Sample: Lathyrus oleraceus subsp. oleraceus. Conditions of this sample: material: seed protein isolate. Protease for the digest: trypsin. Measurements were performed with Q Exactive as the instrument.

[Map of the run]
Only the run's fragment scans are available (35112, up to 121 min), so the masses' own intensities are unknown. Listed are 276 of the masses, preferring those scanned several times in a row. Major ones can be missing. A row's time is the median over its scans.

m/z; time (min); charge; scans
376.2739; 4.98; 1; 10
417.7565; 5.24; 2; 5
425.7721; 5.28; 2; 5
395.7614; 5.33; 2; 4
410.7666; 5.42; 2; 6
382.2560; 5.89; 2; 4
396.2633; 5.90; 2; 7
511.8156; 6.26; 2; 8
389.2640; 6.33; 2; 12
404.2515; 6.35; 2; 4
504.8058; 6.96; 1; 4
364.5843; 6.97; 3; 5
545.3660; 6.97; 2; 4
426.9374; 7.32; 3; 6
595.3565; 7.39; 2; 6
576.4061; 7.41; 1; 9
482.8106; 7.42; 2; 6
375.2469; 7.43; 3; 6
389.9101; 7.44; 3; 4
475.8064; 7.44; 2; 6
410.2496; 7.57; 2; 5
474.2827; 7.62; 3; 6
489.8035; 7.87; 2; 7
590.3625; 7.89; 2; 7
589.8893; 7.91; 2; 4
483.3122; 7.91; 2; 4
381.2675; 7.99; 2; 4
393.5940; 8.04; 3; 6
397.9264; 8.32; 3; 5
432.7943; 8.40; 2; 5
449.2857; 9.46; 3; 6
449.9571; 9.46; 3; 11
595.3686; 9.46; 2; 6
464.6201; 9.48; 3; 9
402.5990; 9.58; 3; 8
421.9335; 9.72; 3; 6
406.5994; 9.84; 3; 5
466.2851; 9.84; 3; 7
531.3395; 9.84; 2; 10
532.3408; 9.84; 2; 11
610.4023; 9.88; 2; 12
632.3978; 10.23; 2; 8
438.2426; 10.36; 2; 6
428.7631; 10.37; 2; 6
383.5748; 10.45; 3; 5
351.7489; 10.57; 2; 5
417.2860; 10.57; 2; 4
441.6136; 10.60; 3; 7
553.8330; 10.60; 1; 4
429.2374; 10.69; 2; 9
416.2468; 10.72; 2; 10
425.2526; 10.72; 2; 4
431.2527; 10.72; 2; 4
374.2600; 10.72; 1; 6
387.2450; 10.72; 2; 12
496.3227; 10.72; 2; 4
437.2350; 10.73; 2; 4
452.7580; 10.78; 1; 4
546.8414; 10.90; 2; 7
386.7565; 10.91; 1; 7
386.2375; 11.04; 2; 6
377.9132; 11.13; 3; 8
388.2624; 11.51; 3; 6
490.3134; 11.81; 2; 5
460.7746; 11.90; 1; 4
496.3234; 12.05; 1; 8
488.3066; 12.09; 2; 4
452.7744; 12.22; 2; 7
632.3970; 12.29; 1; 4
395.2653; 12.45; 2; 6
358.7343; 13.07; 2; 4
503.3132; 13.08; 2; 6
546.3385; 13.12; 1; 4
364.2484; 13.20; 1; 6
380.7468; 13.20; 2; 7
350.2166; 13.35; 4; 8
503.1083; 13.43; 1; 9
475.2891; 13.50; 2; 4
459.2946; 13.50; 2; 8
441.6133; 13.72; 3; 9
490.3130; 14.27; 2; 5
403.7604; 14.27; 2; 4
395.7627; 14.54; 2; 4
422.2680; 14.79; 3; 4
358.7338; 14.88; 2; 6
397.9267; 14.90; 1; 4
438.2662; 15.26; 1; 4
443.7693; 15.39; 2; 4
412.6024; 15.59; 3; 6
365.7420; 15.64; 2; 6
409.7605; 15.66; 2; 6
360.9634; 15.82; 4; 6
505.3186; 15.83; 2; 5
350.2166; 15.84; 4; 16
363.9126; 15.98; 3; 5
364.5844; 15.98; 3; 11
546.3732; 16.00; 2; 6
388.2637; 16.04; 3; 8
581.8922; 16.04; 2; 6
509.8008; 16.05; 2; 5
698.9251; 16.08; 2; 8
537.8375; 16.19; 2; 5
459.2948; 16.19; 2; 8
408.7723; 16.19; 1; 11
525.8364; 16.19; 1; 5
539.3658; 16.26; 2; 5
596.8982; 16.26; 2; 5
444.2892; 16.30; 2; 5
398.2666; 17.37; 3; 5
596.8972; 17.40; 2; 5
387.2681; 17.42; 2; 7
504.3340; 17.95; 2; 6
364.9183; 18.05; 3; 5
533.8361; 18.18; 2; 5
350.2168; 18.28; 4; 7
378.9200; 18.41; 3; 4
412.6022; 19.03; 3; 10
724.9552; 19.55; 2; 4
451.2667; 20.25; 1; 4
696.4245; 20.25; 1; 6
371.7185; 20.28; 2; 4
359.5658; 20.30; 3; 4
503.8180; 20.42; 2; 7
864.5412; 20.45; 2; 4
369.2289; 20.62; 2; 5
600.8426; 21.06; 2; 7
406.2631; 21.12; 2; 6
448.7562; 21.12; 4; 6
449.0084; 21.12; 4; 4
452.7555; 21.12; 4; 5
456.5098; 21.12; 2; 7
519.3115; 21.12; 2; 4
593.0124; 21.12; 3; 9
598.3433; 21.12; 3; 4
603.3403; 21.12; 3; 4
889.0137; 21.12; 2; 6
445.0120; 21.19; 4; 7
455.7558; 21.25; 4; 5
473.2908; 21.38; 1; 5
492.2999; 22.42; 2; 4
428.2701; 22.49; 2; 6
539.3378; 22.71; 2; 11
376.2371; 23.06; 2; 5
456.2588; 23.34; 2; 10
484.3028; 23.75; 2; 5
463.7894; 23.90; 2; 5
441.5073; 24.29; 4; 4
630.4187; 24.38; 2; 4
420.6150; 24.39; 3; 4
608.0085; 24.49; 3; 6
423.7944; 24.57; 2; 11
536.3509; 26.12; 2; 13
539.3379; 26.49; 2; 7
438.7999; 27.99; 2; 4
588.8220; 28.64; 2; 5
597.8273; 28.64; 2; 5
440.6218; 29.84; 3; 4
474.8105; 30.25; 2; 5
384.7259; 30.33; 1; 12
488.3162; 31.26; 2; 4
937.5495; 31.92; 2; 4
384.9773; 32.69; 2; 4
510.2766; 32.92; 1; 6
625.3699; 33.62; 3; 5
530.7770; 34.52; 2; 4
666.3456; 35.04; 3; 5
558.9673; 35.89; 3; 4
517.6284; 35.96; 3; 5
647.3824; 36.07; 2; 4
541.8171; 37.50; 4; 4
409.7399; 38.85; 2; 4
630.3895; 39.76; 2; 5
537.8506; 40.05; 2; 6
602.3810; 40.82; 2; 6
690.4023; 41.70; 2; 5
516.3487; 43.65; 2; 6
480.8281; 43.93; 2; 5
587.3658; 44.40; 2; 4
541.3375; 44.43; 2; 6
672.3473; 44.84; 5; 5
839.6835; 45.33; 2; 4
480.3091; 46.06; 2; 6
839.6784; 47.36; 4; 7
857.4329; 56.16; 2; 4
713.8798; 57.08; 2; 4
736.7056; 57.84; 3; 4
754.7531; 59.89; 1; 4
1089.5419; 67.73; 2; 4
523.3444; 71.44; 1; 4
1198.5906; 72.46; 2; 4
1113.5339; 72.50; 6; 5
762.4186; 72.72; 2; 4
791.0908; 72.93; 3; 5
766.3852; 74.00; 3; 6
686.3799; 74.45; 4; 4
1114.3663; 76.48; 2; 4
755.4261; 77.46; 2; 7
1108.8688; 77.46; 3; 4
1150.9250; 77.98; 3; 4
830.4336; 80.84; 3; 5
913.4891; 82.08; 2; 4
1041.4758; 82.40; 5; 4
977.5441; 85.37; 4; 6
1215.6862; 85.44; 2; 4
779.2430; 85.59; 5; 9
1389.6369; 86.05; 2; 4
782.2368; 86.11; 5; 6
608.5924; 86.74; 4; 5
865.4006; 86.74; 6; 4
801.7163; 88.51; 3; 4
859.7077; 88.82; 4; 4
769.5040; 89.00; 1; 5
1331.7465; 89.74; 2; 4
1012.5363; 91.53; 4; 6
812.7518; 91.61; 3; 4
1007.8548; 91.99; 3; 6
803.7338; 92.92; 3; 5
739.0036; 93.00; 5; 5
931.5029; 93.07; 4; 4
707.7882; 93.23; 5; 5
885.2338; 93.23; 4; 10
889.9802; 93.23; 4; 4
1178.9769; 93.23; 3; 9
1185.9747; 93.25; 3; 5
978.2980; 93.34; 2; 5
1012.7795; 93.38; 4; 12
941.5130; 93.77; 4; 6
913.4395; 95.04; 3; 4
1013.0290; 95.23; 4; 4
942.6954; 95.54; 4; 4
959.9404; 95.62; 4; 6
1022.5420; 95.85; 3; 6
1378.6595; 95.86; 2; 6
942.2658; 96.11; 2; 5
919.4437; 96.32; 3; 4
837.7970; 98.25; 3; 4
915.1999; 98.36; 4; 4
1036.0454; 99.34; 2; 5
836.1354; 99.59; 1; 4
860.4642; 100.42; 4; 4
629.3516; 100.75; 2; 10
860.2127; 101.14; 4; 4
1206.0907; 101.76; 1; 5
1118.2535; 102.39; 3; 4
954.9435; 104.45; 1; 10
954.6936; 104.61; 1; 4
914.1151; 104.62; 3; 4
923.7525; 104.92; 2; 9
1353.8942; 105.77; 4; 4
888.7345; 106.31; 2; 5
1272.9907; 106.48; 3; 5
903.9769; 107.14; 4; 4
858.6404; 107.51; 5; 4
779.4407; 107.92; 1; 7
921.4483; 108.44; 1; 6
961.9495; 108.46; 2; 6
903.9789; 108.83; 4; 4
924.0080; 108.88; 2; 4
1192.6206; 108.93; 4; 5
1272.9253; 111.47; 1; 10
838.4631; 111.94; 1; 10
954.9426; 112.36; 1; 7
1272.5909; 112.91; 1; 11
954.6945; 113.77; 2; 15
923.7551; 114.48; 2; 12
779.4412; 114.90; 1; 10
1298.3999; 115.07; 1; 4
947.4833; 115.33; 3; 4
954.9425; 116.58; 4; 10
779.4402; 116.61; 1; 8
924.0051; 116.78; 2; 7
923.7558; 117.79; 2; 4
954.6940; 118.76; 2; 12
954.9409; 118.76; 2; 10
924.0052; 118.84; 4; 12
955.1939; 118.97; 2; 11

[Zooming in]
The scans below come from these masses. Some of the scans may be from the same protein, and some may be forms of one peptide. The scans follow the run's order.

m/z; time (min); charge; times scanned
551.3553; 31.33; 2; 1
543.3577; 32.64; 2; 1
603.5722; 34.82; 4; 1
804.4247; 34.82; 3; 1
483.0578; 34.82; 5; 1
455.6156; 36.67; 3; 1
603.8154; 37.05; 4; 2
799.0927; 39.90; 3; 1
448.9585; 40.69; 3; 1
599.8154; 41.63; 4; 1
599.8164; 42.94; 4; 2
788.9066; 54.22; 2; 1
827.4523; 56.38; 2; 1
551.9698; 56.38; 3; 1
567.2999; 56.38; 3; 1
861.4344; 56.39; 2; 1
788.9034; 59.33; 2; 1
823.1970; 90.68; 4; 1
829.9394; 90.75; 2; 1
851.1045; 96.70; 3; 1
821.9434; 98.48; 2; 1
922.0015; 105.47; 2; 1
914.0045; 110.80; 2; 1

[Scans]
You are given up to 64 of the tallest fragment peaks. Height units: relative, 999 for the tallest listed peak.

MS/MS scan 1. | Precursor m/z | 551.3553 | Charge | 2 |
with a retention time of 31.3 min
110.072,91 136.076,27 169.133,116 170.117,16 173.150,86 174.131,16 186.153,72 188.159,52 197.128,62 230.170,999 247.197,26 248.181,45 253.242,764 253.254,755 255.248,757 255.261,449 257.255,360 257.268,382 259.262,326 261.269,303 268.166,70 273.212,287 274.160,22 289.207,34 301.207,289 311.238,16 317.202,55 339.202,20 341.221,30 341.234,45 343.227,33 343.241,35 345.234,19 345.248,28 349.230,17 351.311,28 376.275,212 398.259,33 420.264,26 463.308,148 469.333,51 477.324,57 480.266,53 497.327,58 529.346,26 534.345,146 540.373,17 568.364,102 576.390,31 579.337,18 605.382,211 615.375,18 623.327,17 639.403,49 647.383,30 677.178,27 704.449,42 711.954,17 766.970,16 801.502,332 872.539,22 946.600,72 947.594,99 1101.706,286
Top candidate: [+229.1629]-APVAASK[+229.1629] - 99%
Ion assignments: 376.275 is y1 | 463.308 is y2 | 534.345 is y3 | 605.382 is y4 | 704.449 is y5 | 801.502 is y6 | 301.207 is b1 | 398.259 is b2 | 497.327 is b3 | 568.364 is b4 | 639.403 is b5 | 273.212 is a1 | 469.333 is a3 | 540.373 is a4 | 1101.706 is precursor | 268.166 is int(PVA) | 339.202 is int(PVAA) | 230.170 is intact tag

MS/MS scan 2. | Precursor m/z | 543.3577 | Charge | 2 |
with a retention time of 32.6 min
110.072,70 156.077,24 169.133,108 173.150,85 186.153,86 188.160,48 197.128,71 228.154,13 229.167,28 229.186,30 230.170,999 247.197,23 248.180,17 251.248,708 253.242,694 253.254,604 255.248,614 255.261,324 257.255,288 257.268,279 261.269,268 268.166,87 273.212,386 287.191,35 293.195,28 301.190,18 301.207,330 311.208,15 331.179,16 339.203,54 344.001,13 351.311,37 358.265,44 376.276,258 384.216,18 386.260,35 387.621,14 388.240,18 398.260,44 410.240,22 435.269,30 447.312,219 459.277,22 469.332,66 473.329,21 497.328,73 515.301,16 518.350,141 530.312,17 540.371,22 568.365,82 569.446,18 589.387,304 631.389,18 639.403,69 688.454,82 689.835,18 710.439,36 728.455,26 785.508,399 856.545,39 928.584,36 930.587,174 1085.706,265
Top candidate: [+229.1629]-APVAAAK[+229.1629] - 99%
Ion assignments: 376.276 is y1 | 447.312 is y2 | 518.350 is y3 | 589.387 is y4 | 688.454 is y5 | 785.508 is y6 | 301.207 is b1 | 398.260 is b2 | 497.328 is b3 | 568.365 is b4 | 639.403 is b5 | 710.439 is b6 | 358.265 is y1-18 | 273.212 is a1 | 469.332 is a3 | 540.371 is a4 | 1085.706 is precursor | 268.166 is int(PVA) | 339.203 is int(PVAA) | 410.240 is int(PVAAA) | 230.170 is intact tag

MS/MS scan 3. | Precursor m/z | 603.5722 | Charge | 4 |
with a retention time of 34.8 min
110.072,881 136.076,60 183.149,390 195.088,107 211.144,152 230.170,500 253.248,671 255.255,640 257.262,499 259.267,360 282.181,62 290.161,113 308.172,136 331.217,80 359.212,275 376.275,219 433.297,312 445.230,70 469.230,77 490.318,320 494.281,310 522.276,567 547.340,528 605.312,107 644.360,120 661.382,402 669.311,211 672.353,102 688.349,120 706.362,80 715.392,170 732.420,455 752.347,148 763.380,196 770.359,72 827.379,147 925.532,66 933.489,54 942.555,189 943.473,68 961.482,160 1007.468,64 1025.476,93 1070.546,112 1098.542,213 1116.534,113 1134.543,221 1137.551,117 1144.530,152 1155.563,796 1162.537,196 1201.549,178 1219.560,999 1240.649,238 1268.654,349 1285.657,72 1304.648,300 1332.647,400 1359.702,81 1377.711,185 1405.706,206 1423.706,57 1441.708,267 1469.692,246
Top candidate: [+229.1629]-EYM[+15.9949]TGPTHGIHPLANGGGK[+229.1629] - 99%
Ion assignments: 376.275 is y1 | 433.297 is y2 | 490.318 is y3 | 547.340 is y4 | 661.382 is y5 | 732.420 is y6 | 942.555 is y8 | 359.212 is b1 | 522.276 is b2 | 669.311 is b3 | 770.359 is b4 | 827.379 is b5 | 1025.476 is b7 | 1162.537 is b8 | 1219.560 is b9 | 1332.647 is b10 | 1469.692 is b11 | 961.482 is b16^2 | 644.360 is y5-17 | 715.392 is y6-17 | 925.532 is y8-17 | 605.312 is b3-64 | 706.362 is b4-64 | 752.347 is b4-18 | 763.380 is b5-64 | 1007.468 is b7-18 | 1098.542 is b8-64 | 1144.530 is b8-18 | 1155.563 is b9-64 | 1201.549 is b9-18 | 1268.654 is b10-64 | 1405.706 is b11-64 | 331.217 is a1 | 494.281 is a2 | 1134.543 is a8 | 1304.648 is a10 | 1441.708 is a11 | 183.149 is int(PL-28) | 195.088 is int(HG) | 211.144 is int(PL) | 282.181 is int(PLA) | 308.172 is int(HGI) | 445.230 is int(HGIH) | 110.072 is imm H | 136.076 is imm Y | 230.170 is intact tag

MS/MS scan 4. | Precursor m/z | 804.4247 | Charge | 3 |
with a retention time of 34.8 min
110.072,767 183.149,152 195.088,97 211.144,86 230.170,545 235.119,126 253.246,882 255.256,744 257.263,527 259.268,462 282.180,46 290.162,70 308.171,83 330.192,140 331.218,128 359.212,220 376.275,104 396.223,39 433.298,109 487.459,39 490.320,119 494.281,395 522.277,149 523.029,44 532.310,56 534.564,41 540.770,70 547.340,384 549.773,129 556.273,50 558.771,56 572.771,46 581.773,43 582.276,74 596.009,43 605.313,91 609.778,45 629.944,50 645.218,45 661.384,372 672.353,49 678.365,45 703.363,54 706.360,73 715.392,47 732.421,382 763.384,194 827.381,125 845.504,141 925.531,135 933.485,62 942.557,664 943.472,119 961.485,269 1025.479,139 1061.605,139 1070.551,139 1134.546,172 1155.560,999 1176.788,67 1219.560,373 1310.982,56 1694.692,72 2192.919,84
Same neutral mass as scan 3, at another charge and at about the same time. Recurring here: scan 3's b9, y1, y2, y3, y4, y5, y6 and y8.
Top candidate: [+229.1629]-EYM[+15.9949]TGPTHGIHPLANGGGK[+229.1629] - 99%
Ion assignments: 376.275 is y1 | 433.298 is y2 | 490.320 is y3 | 547.340 is y4 | 661.384 is y5 | 732.421 is y6 | 845.504 is y7 | 942.557 is y8 | 359.212 is b1 | 522.277 is b2 | 827.381 is b5 | 1025.479 is b7 | 581.773 is b8^2 | 1219.560 is b9 | 715.392 is y6-17 | 925.531 is y8-17 | 605.313 is b3-64 | 706.360 is b4-64 | 763.384 is b5-64 | 961.485 is b7-64 | 572.771 is b8-18^2 | 1155.560 is b9-64 | 331.218 is a1 | 494.281 is a2 | 183.149 is int(PL-28) | 195.088 is int(HG) | 211.144 is int(PL) | 235.119 is int(HP) | 282.180 is int(PLA) | 308.171 is int(HGI) | 396.223 is int(PLAN) | 110.072 is imm H | 230.170 is intact tag

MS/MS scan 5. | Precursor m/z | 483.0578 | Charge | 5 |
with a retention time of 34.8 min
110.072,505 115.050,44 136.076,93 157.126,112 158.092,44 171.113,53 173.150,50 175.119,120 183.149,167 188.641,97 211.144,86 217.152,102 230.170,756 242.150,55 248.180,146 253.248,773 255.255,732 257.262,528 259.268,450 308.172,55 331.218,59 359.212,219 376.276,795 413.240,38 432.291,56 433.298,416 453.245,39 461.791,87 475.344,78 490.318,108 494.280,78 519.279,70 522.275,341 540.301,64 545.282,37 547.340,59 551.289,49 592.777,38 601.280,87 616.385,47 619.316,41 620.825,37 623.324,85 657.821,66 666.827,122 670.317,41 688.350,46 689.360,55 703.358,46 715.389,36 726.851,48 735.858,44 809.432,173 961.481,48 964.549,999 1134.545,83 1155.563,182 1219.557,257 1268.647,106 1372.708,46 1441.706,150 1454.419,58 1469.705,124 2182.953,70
Same neutral mass as scan 4, in a different charge state and at about the same time. Recurring here: scan 4's b1, b2, b9, y1, y2, y3 and y4.
Top candidate: [+229.1629]-EYM[+15.9949]TGPTHGIHPLANGGGK[+229.1629] - 98%
Ion assignments: 376.276 is y1 | 188.641 is y1^2 | 433.298 is y2 | 217.152 is y2^2 | 490.318 is y3 | 547.340 is y4 | 359.212 is b1 | 522.275 is b2 | 1219.557 is b9 | 666.827 is b10^2 | 1469.705 is b11 | 961.481 is b16^2 | 715.389 is y6-17 | 1155.563 is b9-64 | 601.280 is b9-18^2 | 1268.647 is b10-64 | 657.821 is b10-18^2 | 331.218 is a1 | 494.280 is a2 | 1441.706 is a11 | 308.172 is int(HGI) | 453.245 is int(PLANG) | 110.072 is imm H | 136.076 is imm Y | 230.170 is intact tag

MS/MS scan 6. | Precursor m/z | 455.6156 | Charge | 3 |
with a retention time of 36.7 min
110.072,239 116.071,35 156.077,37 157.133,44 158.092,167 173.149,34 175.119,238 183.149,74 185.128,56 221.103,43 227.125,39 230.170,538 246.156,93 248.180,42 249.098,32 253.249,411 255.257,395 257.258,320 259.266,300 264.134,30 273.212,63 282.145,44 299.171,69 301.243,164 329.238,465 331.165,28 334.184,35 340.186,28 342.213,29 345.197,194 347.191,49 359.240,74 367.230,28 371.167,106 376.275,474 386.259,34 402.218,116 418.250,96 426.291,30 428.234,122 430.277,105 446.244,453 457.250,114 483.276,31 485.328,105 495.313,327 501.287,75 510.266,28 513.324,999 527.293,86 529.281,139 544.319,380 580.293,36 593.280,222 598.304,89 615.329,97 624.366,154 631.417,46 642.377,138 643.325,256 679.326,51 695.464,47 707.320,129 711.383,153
Top candidate: [+229.1629]-VPSPIEHK[+229.1629] - 90%
Ion assignments: 376.275 is y1 | 642.377 is y3 | 329.238 is b1 | 426.291 is b2 | 513.324 is b3 | 624.366 is y3-18 | 418.250 is y5-17^2 | 495.313 is b3-18 | 301.243 is a1 | 485.328 is a3 | 264.134 is int(PSP-18) | 282.145 is int(PSP) | 340.186 is int(PIE) | 110.072 is imm H | 230.170 is intact tag

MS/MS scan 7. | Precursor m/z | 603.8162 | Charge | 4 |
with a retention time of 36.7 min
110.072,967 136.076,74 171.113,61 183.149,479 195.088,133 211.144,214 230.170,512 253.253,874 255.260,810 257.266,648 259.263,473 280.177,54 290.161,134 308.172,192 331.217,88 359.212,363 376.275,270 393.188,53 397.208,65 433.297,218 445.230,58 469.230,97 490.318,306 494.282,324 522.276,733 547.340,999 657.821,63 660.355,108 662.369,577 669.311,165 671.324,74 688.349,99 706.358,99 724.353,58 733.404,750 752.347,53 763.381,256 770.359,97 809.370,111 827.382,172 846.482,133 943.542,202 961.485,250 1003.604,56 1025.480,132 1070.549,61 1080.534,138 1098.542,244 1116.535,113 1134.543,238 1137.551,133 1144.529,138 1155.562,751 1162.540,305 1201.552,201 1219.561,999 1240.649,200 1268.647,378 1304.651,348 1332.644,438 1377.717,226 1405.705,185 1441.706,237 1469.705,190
Compared with scan 3, this peptide measures about 0.98 Da heavier. Shared peaks include that scan's b8, b9, b10, b11, y1, y2, y3 and y4. Shifted by that mass: scan 3's y5 to 662.369, y6 to 733.404, y8 to 943.542.
Top candidate: [+229.1629]-EYM[+15.9949]TGPTHGIHPLAN[+0.9840]GGGK[+229.1629] - 99%
Ion assignments: 376.275 is y1 | 433.297 is y2 | 490.318 is y3 | 547.340 is y4 | 662.369 is y5 | 733.404 is y6 | 846.482 is y7 | 943.542 is y8 | 359.212 is b1 | 522.276 is b2 | 669.311 is b3 | 770.359 is b4 | 827.382 is b5 | 1025.480 is b7 | 1162.540 is b8 | 1219.561 is b9 | 1332.644 is b10 | 1469.705 is b11 | 706.358 is b4-64 | 752.347 is b4-18 | 763.381 is b5-64 | 809.370 is b5-18 | 961.485 is b7-64 | 1098.542 is b8-64 | 1144.529 is b8-18 | 1155.562 is b9-64 | 1201.552 is b9-18 | 1268.647 is b10-64 | 657.821 is b10-18^2 | 1405.705 is b11-64 | 331.217 is a1 | 494.282 is a2 | 1134.543 is a8 | 1304.651 is a10 | 1441.706 is a11 | 171.113 is int(GI) | 183.149 is int(PL-28) | 195.088 is int(HG) | 211.144 is int(PL) | 308.172 is int(HGI) | 393.188 is int(GPTH) | 397.208 is int(PLAN[+0.9840]) | 445.230 is int(HGIH) | 110.072 is imm H | 136.076 is imm Y | 230.170 is intact tag

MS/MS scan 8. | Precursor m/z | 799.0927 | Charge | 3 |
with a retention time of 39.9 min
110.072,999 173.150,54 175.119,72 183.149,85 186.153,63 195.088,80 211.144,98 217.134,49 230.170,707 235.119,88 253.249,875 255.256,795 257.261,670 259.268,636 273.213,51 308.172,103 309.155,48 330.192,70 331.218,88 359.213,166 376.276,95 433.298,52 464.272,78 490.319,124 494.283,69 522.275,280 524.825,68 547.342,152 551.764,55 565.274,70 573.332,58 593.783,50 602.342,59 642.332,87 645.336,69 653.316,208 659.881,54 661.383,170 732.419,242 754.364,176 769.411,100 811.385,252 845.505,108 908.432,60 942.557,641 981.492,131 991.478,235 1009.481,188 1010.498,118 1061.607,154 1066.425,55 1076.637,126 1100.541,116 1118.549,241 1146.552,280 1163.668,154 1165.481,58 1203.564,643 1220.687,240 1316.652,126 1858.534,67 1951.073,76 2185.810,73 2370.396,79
Compared with scan 4, the neutral mass is about 16.00 Da lighter. Shared peaks include that scan's y1, y2, y3, y4, y5, y6, y7 and y8. Moved by the same mass: scan 4's b5 to 811.385, b7 to 1009.481, b9 to 1203.564.
Top candidate: [+229.1629]-EYMTGPTHGIHPLANGGGK[+229.1629] - 99%
Ion assignments: 376.276 is y1 | 433.298 is y2 | 490.319 is y3 | 547.342 is y4 | 661.383 is y5 | 732.419 is y6 | 845.505 is y7 | 942.557 is y8 | 359.213 is b1 | 522.275 is b2 | 653.316 is b3 | 754.364 is b4 | 811.385 is b5 | 908.432 is b6 | 1009.481 is b7 | 1146.552 is b8 | 1203.564 is b9 | 1316.652 is b10 | 1010.498 is b18^2 | 991.478 is b7-18 | 331.218 is a1 | 494.283 is a2 | 981.492 is a7 | 1118.549 is a8 | 183.149 is int(PL-28) | 195.088 is int(HG) | 211.144 is int(PL) | 235.119 is int(HP) | 308.172 is int(HGI) | 110.072 is imm H | 230.170 is intact tag

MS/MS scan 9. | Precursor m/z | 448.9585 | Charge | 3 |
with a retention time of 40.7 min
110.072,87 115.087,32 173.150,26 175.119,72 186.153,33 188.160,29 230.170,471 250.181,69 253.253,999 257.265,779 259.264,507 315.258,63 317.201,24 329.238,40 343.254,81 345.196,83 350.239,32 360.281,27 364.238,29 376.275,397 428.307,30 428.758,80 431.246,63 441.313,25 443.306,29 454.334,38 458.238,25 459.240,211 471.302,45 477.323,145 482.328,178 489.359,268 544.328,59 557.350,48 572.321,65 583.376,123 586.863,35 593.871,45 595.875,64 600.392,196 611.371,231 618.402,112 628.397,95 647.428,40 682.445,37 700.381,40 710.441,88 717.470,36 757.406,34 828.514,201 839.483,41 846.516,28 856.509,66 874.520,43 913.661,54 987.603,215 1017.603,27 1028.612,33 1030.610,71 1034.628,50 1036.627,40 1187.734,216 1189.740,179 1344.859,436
Top candidate: [+229.1629]-LREVELK[+229.1629] - 99%
Ion assignments: 376.275 is y1 | 489.359 is y2 | 618.402 is y3 | 717.470 is y4 | 846.516 is y5 | 343.254 is b1 | 250.181 is b2^2 | 628.397 is b3 | 364.238 is b4^2 | 856.509 is b5 | 428.758 is b5^2 | 600.392 is y3-18 | 482.328 is b2-17 | 611.371 is b3-17 | 710.441 is b4-17 | 839.483 is b5-17 | 315.258 is a1 | 828.514 is a5 | 1344.859 is precursor | 230.170 is intact tag

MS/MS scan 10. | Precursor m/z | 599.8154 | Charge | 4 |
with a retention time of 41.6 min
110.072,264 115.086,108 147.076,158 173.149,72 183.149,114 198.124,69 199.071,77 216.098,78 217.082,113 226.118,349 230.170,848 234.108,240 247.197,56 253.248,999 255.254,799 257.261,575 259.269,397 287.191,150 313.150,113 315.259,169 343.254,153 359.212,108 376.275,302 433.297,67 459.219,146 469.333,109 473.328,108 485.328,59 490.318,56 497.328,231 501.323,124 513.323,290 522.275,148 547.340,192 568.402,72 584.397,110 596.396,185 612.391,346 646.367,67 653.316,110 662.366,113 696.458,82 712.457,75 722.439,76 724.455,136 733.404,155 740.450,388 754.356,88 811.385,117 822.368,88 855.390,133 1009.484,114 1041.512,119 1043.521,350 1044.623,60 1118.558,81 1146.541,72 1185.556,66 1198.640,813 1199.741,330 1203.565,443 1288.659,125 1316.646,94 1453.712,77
Relative to scan 8, this peptide measures about 0.98 Da heavier. The peaks in common include that scan's b7, b8, b9, b10, y1, y2, y3 and y4. Shifted by that mass: scan 8's y5 to 662.366, y6 to 733.404.
Top candidate: [+229.1629]-EYMTGPTHGIHPLAN[+0.9840]GGGK[+229.1629] - 99%
Ion assignments: 376.275 is y1 | 433.297 is y2 | 490.318 is y3 | 547.340 is y4 | 662.366 is y5 | 733.404 is y6 | 359.212 is b1 | 522.275 is b2 | 653.316 is b3 | 811.385 is b5 | 1009.484 is b7 | 1146.541 is b8 | 1203.565 is b9 | 1316.646 is b10 | 1453.712 is b11 | 1185.556 is b9-18 | 1288.659 is a10 | 110.072 is imm H | 230.170 is intact tag

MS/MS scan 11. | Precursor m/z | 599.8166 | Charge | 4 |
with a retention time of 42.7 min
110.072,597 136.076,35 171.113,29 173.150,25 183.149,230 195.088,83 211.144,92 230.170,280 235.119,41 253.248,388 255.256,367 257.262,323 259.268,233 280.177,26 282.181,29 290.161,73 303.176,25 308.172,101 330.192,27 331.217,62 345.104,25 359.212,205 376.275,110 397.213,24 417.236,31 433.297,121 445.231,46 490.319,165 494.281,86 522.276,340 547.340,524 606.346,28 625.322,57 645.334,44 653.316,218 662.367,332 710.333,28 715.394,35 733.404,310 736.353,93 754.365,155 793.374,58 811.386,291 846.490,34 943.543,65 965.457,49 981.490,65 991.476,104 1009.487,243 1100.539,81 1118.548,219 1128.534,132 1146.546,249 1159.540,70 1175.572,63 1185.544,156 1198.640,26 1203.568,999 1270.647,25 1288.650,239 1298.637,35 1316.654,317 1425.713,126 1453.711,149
The same precursor as scan 10. Recurring here: scan 10's b10, b11, y1, y2, y3, y4, y5 and y6.
Top candidate: [+229.1629]-EYMTGPTHGIHPLAN[+0.9840]GGGK[+229.1629] - 99%
Ion assignments: 376.275 is y1 | 433.297 is y2 | 490.319 is y3 | 547.340 is y4 | 662.367 is y5 | 733.404 is y6 | 846.490 is y7 | 943.543 is y8 | 359.212 is b1 | 522.276 is b2 | 653.316 is b3 | 754.365 is b4 | 811.386 is b5 | 1009.487 is b7 | 1146.546 is b8 | 1203.568 is b9 | 1316.654 is b10 | 1453.711 is b11 | 645.334 is y5-17 | 736.353 is b4-18 | 793.374 is b5-18 | 991.476 is b7-18 | 1128.534 is b8-18 | 1298.637 is b10-18 | 331.217 is a1 | 494.281 is a2 | 625.322 is a3 | 981.490 is a7 | 1118.548 is a8 | 1175.572 is a9 | 1288.650 is a10 | 1425.713 is a11 | 171.113 is int(GI) | 183.149 is int(PL-28) | 195.088 is int(HG) | 211.144 is int(PL) | 235.119 is int(HP) | 282.181 is int(PLA) | 308.172 is int(HGI) | 445.231 is int(HGIH) | 110.072 is imm H | 136.076 is imm Y | 230.170 is intact tag

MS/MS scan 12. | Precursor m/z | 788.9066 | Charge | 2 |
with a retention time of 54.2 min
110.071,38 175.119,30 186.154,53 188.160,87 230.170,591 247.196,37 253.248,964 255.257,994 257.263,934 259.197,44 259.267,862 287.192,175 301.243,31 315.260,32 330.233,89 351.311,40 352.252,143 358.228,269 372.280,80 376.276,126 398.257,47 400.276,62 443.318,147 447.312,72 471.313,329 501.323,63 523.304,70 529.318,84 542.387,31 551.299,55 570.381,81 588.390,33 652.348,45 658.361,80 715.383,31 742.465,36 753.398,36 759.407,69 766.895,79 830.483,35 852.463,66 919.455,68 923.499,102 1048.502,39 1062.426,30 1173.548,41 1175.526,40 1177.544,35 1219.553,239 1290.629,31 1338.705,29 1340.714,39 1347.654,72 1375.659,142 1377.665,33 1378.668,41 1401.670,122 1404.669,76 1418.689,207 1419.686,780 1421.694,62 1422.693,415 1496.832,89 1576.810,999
Top candidate: [+229.1629]-GEIETNDVHRR with a sodium ion in place of a proton (+21.982 Da); the site is not settled - 30%; else another sequence or form - 70%
Ion assignments: 175.119 is y1 | 919.455 is y7 | 1290.629 is y10 | 287.192 is b1 | 529.318 is b3 | 658.361 is b4 | 759.407 is b5 | 259.197 is a1 | 501.323 is a3 | 1576.810 is precursor | 110.071 is imm H | 230.170 is intact tag

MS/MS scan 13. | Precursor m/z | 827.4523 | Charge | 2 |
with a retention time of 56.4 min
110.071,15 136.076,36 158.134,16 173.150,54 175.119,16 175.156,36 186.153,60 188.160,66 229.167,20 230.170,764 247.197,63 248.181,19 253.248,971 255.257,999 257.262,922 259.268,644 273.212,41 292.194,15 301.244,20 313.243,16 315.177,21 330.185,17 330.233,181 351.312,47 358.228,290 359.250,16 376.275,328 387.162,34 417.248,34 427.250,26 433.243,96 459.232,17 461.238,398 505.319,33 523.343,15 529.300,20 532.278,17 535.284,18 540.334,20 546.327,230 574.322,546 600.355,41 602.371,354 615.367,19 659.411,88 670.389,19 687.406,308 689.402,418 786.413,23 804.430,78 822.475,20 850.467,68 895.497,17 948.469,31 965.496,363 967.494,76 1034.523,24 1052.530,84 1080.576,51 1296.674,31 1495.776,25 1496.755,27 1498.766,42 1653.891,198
Top candidate: [+229.1629]-QCLIYDSPEK[+229.1629] - 90%
Ion assignments: 376.275 is y1 | 505.319 is y2 | 602.371 is y3 | 689.402 is y4 | 804.430 is y5 | 967.494 is y6 | 1080.576 is y7 | 1296.674 is y9 | 358.228 is b1 | 461.238 is b2 | 574.322 is b3 | 687.406 is b4 | 850.467 is b5 | 965.496 is b6 | 1052.530 is b7 | 359.250 is y1-17 | 786.413 is y5-18 | 532.278 is y7-17^2 | 948.469 is b6-17 | 1034.523 is b7-18 | 330.233 is a1 | 433.243 is a2 | 546.327 is a3 | 659.411 is a4 | 822.475 is a5 | 1653.891 is precursor | 330.185 is int(CLI) | 136.076 is imm Y | 230.170 is intact tag

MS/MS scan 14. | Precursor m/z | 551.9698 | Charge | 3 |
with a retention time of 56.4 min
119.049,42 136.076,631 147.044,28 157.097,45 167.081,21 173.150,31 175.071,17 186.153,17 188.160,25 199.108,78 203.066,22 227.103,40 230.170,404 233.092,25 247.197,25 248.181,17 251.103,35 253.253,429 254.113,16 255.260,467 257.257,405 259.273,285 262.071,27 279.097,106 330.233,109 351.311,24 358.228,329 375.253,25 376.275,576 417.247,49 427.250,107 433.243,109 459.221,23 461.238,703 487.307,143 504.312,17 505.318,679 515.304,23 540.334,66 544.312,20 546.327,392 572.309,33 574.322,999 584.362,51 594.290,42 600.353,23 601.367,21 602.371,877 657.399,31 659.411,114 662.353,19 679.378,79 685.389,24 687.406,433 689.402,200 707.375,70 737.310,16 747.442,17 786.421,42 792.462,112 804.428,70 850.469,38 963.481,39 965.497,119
The same neutral mass as scan 13, at another charge and at about the same time. Recurring here: that scan's b4, b5, b6, y1, y2, y3, y4 and y5.
Top candidate: [+229.1629]-QCLIYDSPEK[+229.1629] - 90%
Ion assignments: 376.275 is y1 | 505.318 is y2 | 602.371 is y3 | 689.402 is y4 | 804.428 is y5 | 358.228 is b1 | 461.238 is b2 | 574.322 is b3 | 687.406 is b4 | 850.469 is b5 | 965.497 is b6 | 487.307 is y2-18 | 584.362 is y3-18 | 786.421 is y5-18 | 330.233 is a1 | 433.243 is a2 | 546.327 is a3 | 659.411 is a4 | 175.071 is int(DS-28) | 199.108 is int(PE-28) | 203.066 is int(DS) | 227.103 is int(PE) | 251.103 is int(YD-28) | 279.097 is int(YD) | 136.076 is imm Y | 230.170 is intact tag

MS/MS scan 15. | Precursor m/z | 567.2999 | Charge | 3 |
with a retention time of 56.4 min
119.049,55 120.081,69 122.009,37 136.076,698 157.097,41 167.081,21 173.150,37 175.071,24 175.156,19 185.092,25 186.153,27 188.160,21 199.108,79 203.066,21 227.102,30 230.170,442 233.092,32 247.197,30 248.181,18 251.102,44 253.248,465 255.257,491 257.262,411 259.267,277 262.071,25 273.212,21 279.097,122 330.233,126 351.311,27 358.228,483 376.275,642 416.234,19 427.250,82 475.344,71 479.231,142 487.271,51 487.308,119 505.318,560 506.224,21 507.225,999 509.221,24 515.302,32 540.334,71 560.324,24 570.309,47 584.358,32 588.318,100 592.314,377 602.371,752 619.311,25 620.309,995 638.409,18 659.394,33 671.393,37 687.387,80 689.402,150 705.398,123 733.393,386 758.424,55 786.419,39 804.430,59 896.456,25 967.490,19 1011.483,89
Compared with scan 13, the neutral mass is about 45.99 Da heavier. Shared peaks include scan 13's b1, y1, y2, y3, y4, y5 and y6. Shifted by that mass: scan 13's b2 to 507.225, b3 to 620.309, b4 to 733.393, b5 to 896.456, b6 to 1011.483.
Top candidate: [+229.1629]-QC[+45.9877]LIYDSPEK[+229.1629] - 90%
Ion assignments: 376.275 is y1 | 505.318 is y2 | 602.371 is y3 | 689.402 is y4 | 804.430 is y5 | 967.490 is y6 | 358.228 is b1 | 507.225 is b2 | 620.309 is b3 | 733.393 is b4 | 896.456 is b5 | 1011.483 is b6 | 487.308 is y2-18 | 584.358 is y3-18 | 671.393 is y4-18 | 786.419 is y5-18 | 330.233 is a1 | 479.231 is a2 | 592.314 is a3 | 705.398 is a4 | 157.097 is int(SP-28) | 167.081 is int(SP-18) | 175.071 is int(DS-28) | 185.092 is int(SP) | 199.108 is int(PE-28) | 203.066 is int(DS) | 227.102 is int(PE) | 251.102 is int(YD-28) | 279.097 is int(YD) | 136.076 is imm Y | 230.170 is intact tag

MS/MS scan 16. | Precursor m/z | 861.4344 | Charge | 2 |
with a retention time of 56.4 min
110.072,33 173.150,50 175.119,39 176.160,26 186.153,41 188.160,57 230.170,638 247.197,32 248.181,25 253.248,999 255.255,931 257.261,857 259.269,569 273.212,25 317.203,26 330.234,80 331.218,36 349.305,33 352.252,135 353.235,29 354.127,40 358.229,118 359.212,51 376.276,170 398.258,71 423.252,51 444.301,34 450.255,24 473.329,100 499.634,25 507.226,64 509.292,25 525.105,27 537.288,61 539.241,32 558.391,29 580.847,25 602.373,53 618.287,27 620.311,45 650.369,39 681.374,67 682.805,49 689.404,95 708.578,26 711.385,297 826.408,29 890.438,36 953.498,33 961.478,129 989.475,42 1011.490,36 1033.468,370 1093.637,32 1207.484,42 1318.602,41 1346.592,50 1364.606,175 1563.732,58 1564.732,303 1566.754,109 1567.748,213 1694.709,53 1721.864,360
Top candidate: [+229.1629]-QC[+45.9877]LIYDSPEK[+229.1629] and a sodium ion in place of a proton (+21.982 Da), position not fixed by the fragments - 40%; else another sequence or form - 60%
Ion assignments: 376.276 is y1 | 602.373 is y3 | 689.404 is y4 | 826.408 is y5 | 989.475 is y6 | 358.229 is b1 | 507.226 is b2 | 620.311 is b3 | 1033.468 is b6 | 1346.592 is b9 | 330.234 is a1 | 1318.602 is a9 | 1721.864 is precursor | 230.170 is intact tag

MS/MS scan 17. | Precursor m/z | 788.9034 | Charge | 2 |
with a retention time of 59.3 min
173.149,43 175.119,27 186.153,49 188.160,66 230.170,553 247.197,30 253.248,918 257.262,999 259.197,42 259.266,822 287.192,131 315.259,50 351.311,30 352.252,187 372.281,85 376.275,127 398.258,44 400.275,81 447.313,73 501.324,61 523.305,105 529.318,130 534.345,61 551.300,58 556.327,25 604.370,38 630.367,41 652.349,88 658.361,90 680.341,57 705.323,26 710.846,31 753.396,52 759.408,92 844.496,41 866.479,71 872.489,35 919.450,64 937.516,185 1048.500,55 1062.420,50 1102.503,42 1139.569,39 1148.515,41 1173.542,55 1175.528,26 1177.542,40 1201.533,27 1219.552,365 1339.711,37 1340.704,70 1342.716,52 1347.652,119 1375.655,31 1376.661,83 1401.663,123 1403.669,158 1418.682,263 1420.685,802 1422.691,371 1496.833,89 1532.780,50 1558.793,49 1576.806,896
Top candidate: [+229.1629]-GEIETNDVHRR and a sodium ion in place of a proton (+21.982 Da), position not fixed by the fragments - 40%; else another sequence or form - 60%
Ion assignments: 175.119 is y1 | 919.450 is y7 | 287.192 is b1 | 529.318 is b3 | 658.361 is b4 | 759.408 is b5 | 259.197 is a1 | 501.324 is a3 | 630.367 is a4 | 1576.806 is precursor | 230.170 is intact tag

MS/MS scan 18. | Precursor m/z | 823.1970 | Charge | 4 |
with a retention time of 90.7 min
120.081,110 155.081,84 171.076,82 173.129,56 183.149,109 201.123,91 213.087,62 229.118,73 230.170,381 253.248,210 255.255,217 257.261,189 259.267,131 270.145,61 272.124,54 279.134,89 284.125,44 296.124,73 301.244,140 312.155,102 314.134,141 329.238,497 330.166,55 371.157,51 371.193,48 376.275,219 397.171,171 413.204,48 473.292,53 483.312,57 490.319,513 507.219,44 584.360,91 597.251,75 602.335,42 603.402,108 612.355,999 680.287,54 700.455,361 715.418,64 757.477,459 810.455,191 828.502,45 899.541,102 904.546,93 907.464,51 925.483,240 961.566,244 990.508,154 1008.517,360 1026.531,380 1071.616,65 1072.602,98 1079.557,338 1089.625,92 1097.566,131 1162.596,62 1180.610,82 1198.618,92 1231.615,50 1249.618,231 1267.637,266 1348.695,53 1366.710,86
Top candidate: [+229.1629]-VPGEPTDTATSVVETVTSTVQGFGPINK[+229.1629] - 99%
Ion assignments: 376.275 is y1 | 490.319 is y2 | 603.402 is y3 | 700.455 is y4 | 757.477 is y5 | 904.546 is y6 | 961.566 is y7 | 1089.625 is y8 | 329.238 is b1 | 483.312 is b3 | 612.355 is b4 | 810.455 is b6 | 925.483 is b7 | 1026.531 is b8 | 1097.566 is b9 | 1198.618 is b10 | 473.292 is y2-17 | 1072.602 is y8-17 | 907.464 is b7-18 | 1008.517 is b8-18 | 1079.557 is b9-18 | 1180.610 is b10-18 | 1267.637 is b11-18 | 1366.710 is b12-18 | 301.244 is a1 | 584.360 is a4 | 155.081 is int(PG) | 173.129 is int(TV-28) | 201.123 is int(TV) | 229.118 is int(VE) | 284.125 is int(PGE) | 296.124 is int(PTD-18) | 312.155 is int(VET-18) | 314.134 is int(PTD) | 330.166 is int(VET) | 597.251 is int(PGEPTD) | 120.081 is imm F | 230.170 is intact tag

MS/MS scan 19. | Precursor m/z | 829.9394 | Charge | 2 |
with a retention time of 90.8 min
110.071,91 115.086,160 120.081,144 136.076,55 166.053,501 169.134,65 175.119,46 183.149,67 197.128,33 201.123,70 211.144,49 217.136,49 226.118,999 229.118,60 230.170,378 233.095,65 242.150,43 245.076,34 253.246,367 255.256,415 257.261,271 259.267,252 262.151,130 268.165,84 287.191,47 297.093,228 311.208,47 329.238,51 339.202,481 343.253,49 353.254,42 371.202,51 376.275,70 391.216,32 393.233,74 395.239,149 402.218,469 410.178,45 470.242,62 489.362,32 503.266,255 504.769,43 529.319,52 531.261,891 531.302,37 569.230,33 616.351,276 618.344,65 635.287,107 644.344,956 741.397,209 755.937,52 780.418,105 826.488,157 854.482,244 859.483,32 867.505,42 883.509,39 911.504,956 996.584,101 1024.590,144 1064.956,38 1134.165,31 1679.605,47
Top candidate: [+229.1629]-GDELPLGIPQLMM[+15.9949] - 70%; else [+229.1629]-GDELPLGIPQLM[+15.9949]M - 25%
Ion assignments (first sequence): 166.053 is y1 | 297.093 is y2 | 410.178 is y3 | 635.287 is y5 | 287.191 is b1 | 402.218 is b2 | 531.261 is b3 | 644.344 is b4 | 741.397 is b5 | 854.482 is b6 | 911.504 is b7 | 1024.590 is b8 | 233.095 is y2-64 | 503.266 is a3 | 616.351 is a4 | 826.488 is a6 | 883.509 is a7 | 183.149 is int(LP-28) | 211.144 is int(LP) | 226.118 is int(PQ) | 242.150 is int(QL) | 245.076 is int(DE) | 268.165 is int(PLG) | 339.202 is int(IPQ) | 470.242 is int(PQLM) | 230.170 is intact tag

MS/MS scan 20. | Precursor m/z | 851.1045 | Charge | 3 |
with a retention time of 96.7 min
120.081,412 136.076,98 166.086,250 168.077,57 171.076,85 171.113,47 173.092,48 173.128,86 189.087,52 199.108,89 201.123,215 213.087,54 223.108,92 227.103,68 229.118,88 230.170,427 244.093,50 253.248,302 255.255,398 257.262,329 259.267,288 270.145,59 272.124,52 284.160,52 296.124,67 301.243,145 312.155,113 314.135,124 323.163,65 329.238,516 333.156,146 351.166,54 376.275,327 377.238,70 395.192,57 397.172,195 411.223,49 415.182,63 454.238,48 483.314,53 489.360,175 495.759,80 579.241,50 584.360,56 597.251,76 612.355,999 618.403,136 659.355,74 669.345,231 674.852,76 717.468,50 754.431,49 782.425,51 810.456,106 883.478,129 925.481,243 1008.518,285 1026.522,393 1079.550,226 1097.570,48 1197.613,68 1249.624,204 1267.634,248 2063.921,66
Compared with scan 18, the neutral mass is about 738.47 Da lighter. Shared peaks include that scan's b1, b3, b4, b6, b7, b8 and b9. Moved by the same mass: that scan's y8 to 351.166 (y3 here).
Top candidate: [+229.1629]-VPGEPTDTATSVVETVTSTVQGF - 90%
Ion assignments: 166.086 is y1 | 223.108 is y2 | 351.166 is y3 | 329.238 is b1 | 483.314 is b3 | 612.355 is b4 | 810.456 is b6 | 925.481 is b7 | 1026.522 is b8 | 1097.570 is b9 | 333.156 is y3-18 | 1249.624 is y12-17 | 1008.518 is b8-18 | 1079.550 is b9-18 | 1267.634 is b11-18 | 301.243 is a1 | 584.360 is a4 | 171.076 is int(TS-18) | 171.113 is int(PT-28) | 173.092 is int(TA) | 173.128 is int(TV-28) | 189.087 is int(TS) | 199.108 is int(PT) | 201.123 is int(TV) | 227.103 is int(EP) | 229.118 is int(VE) | 296.124 is int(PTD-18) | 314.135 is int(PTD) | 415.182 is int(PTDT) | 597.251 is int(PGEPTD) | 120.081 is imm F | 230.170 is intact tag

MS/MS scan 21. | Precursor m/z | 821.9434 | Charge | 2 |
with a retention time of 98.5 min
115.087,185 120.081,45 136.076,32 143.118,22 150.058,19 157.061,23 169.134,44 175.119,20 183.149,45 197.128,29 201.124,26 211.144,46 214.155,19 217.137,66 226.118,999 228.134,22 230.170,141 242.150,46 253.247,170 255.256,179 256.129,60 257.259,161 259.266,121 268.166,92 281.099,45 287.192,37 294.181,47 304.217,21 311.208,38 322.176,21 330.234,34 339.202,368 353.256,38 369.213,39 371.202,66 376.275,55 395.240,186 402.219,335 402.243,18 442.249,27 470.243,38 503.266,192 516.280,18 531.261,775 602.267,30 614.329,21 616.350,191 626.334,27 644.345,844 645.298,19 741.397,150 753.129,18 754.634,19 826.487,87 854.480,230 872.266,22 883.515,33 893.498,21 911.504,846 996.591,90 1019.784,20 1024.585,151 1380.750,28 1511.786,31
Top candidate: [+229.1629]-GDELPLGIPQLMM - 99%
Ion assignments: 150.058 is y1 | 281.099 is y2 | 287.192 is b1 | 402.219 is b2 | 531.261 is b3 | 644.345 is b4 | 741.397 is b5 | 854.480 is b6 | 911.504 is b7 | 1024.585 is b8 | 602.267 is y5-17 | 626.334 is b4-18 | 893.498 is b7-18 | 503.266 is a3 | 616.350 is a4 | 826.487 is a6 | 883.515 is a7 | 996.591 is a8 | 183.149 is int(LP-28) | 211.144 is int(LP) | 214.155 is int(QL-28) | 226.118 is int(PQ) | 242.150 is int(QL) | 268.166 is int(PLG) | 339.202 is int(IPQ) | 470.243 is int(PQLM) | 230.170 is intact tag

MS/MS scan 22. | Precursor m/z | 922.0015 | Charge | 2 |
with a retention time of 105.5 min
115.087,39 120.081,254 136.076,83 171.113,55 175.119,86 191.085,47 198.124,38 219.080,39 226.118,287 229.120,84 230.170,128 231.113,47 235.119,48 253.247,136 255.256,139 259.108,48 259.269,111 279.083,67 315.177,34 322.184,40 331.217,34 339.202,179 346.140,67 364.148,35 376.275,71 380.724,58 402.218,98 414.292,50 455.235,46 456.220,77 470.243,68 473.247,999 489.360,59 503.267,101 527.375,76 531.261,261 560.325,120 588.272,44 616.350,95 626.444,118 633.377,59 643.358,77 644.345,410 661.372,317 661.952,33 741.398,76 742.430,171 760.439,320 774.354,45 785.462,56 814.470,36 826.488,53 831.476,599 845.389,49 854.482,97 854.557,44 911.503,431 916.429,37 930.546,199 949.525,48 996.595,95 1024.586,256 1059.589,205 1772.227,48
Against scan 21, this peptide measures about 200.12 Da heavier. Shared peaks include scan 21's b2, b3, b4, b5, b6, b7 and b8.
Top candidate: [+229.1629]-GDELPLGIPQLM[+15.9949]MAL - 55%; else [+229.1629]-GDELPLGIPQLMM[+15.9949]AL - 35%; else [+229.1629]-GDELPLGIP[+15.9949]QLMMAL - 5%
Ion assignments (first sequence): 402.218 is b2 | 531.261 is b3 | 644.345 is b4 | 741.398 is b5 | 854.482 is b6 | 911.503 is b7 | 1024.586 is b8 | 503.267 is a3 | 616.350 is a4 | 826.488 is a6 | 996.595 is a8 | 339.202 is int(IPQ) | 230.170 is intact tag

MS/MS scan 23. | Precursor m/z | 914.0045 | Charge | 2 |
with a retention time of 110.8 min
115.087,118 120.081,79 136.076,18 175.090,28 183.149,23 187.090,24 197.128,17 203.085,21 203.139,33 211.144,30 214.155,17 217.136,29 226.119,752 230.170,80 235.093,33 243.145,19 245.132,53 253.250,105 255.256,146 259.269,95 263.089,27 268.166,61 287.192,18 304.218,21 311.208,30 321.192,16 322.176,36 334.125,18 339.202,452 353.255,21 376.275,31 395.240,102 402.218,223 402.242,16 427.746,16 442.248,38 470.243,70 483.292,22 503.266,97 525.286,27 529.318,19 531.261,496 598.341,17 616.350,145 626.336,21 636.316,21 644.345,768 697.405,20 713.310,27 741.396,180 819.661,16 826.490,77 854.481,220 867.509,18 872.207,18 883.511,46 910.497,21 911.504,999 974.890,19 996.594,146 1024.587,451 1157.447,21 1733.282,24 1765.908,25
Compared with scan 21, the neutral mass is about 184.12 Da heavier. The peaks in common include that scan's b1, b2, b3, b4, b5, b6, b7 and b8.
Top candidate: [+229.1629]-GDELPLGIPQLMMAL - 99%
Ion assignments: 203.139 is y2 | 287.192 is b1 | 402.218 is b2 | 531.261 is b3 | 644.345 is b4 | 741.396 is b5 | 854.481 is b6 | 911.504 is b7 | 1024.587 is b8 | 626.336 is b4-18 | 503.266 is a3 | 616.350 is a4 | 826.490 is a6 | 883.511 is a7 | 996.594 is a8 | 175.090 is int(MA-28) | 183.149 is int(LP-28) | 203.085 is int(MA) | 211.144 is int(LP) | 217.136 is int(LM-28) | 226.119 is int(PQ) | 235.093 is int(MM-28) | 245.132 is int(LM) | 263.089 is int(MM) | 268.166 is int(PLG) | 334.125 is int(MMA) | 339.202 is int(IPQ) | 470.243 is int(PQLM) | 230.170 is intact tag

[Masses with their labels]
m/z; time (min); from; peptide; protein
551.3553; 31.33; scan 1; [+229.1629]-APVAASK[+229.1629]; a variant or close relative of 60S ribosomal protein L7a (A0A9D4Y1A7)
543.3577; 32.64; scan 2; [+229.1629]-APVAAAK[+229.1629]; 60S ribosomal protein L7a (A0A9D4Y1A7)
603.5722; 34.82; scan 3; [+229.1629]-EYM[+15.9949]TGPTHGIHPLANGGGK[+229.1629]; Oil body-associated protein 1A (A0A9D4WRN6)
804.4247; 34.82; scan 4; [+229.1629]-EYM[+15.9949]TGPTHGIHPLANGGGK[+229.1629]; Oil body-associated protein 1A (A0A9D4WRN6)
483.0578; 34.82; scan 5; [+229.1629]-EYM[+15.9949]TGPTHGIHPLANGGGK[+229.1629]; Oil body-associated protein 1A (A0A9D4WRN6)
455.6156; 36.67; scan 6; [+229.1629]-VPSPIEHK[+229.1629]; Oil body-associated protein 1A (A0A9D4WRN6)
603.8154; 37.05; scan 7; [+229.1629]-EYM[+15.9949]TGPTHGIHPLAN[+0.9840]GGGK[+229.1629]; Oil body-associated protein 1A (A0A9D4WRN6)
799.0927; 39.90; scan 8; [+229.1629]-EYMTGPTHGIHPLANGGGK[+229.1629]; Oil body-associated protein 1A (A0A9D4WRN6)
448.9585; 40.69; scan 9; [+229.1629]-LREVELK[+229.1629]; Oil body-associated protein 1A (A0A9D4WRN6)
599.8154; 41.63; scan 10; [+229.1629]-EYMTGPTHGIHPLAN[+0.9840]GGGK[+229.1629]; Oil body-associated protein 1A (A0A9D4WRN6)
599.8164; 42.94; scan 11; [+229.1629]-EYMTGPTHGIHPLAN[+0.9840]GGGK[+229.1629]; Oil body-associated protein 1A (A0A9D4WRN6)
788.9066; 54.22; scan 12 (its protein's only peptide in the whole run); [+229.1629]-GEIETNDVHRR + a sodium ion in place of a proton (+21.982 Da) (site open) (only a guess); Gag-pol polyprotein (A0A9D4WVI7), if the peptide is right (rests on one peptide)
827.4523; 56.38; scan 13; [+229.1629]-QCLIYDSPEK[+229.1629]; Oil body-associated protein 1A (A0A9D4WRN6)
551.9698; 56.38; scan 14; [+229.1629]-QCLIYDSPEK[+229.1629]; Oil body-associated protein 1A (A0A9D4WRN6)
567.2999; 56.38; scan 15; [+229.1629]-QC[+45.9877]LIYDSPEK[+229.1629]; Oil body-associated protein 1A (A0A9D4WRN6)
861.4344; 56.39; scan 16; [+229.1629]-QC[+45.9877]LIYDSPEK[+229.1629] + a sodium ion in place of a proton (+21.982 Da) (site open) (only a guess); Oil body-associated protein 1A (A0A9D4WRN6), if the peptide is right
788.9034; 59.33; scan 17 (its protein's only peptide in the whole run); [+229.1629]-GEIETNDVHRR with a sodium ion in place of a proton (+21.982 Da) (unlocalised) (only a guess); Gag-pol polyprotein (A0A9D4WVI7), if the peptide is right (rests on one peptide)
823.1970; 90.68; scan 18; [+229.1629]-VPGEPTDTATSVVETVTSTVQGFGPINK[+229.1629]; Oil body-associated protein 1A (A0A9D4WRN6)
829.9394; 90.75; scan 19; [+229.1629]-GDELPLGIPQLMM[+15.9949] (site uncertain); Oil body-associated protein 1A (A0A9D4WRN6)
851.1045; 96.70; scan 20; [+229.1629]-VPGEPTDTATSVVETVTSTVQGF; Oil body-associated protein 1A (A0A9D4WRN6)
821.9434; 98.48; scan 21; [+229.1629]-GDELPLGIPQLMM; Oil body-associated protein 1A (A0A9D4WRN6)
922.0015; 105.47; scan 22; [+229.1629]-GDELPLGIPQLM[+15.9949]MAL (site uncertain); Oil body-associated protein 1A (A0A9D4WRN6)
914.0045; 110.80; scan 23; [+229.1629]-GDELPLGIPQLMMAL; Oil body-associated protein 1A (A0A9D4WRN6)

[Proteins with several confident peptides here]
- Scans 1 and 2: 2 peptides of 60S ribosomal protein L7a (KIW84_035435, A0A9D4Y1A7) or of its close relatives.
- Scans 3, 4, 5, 6, 7, 8, 9, 10, 11, 13, 14, 15, 18, 19, 20, 21, 22 and 23: 8 peptides of Oil body-associated protein 1A (KIW84_052913, A0A9D4WRN6). These scans cover residues 10-37, 71-80, 124-131, 152-166, 196-214 and 220-226 of its 239 residues. Scan 16 may belong here too.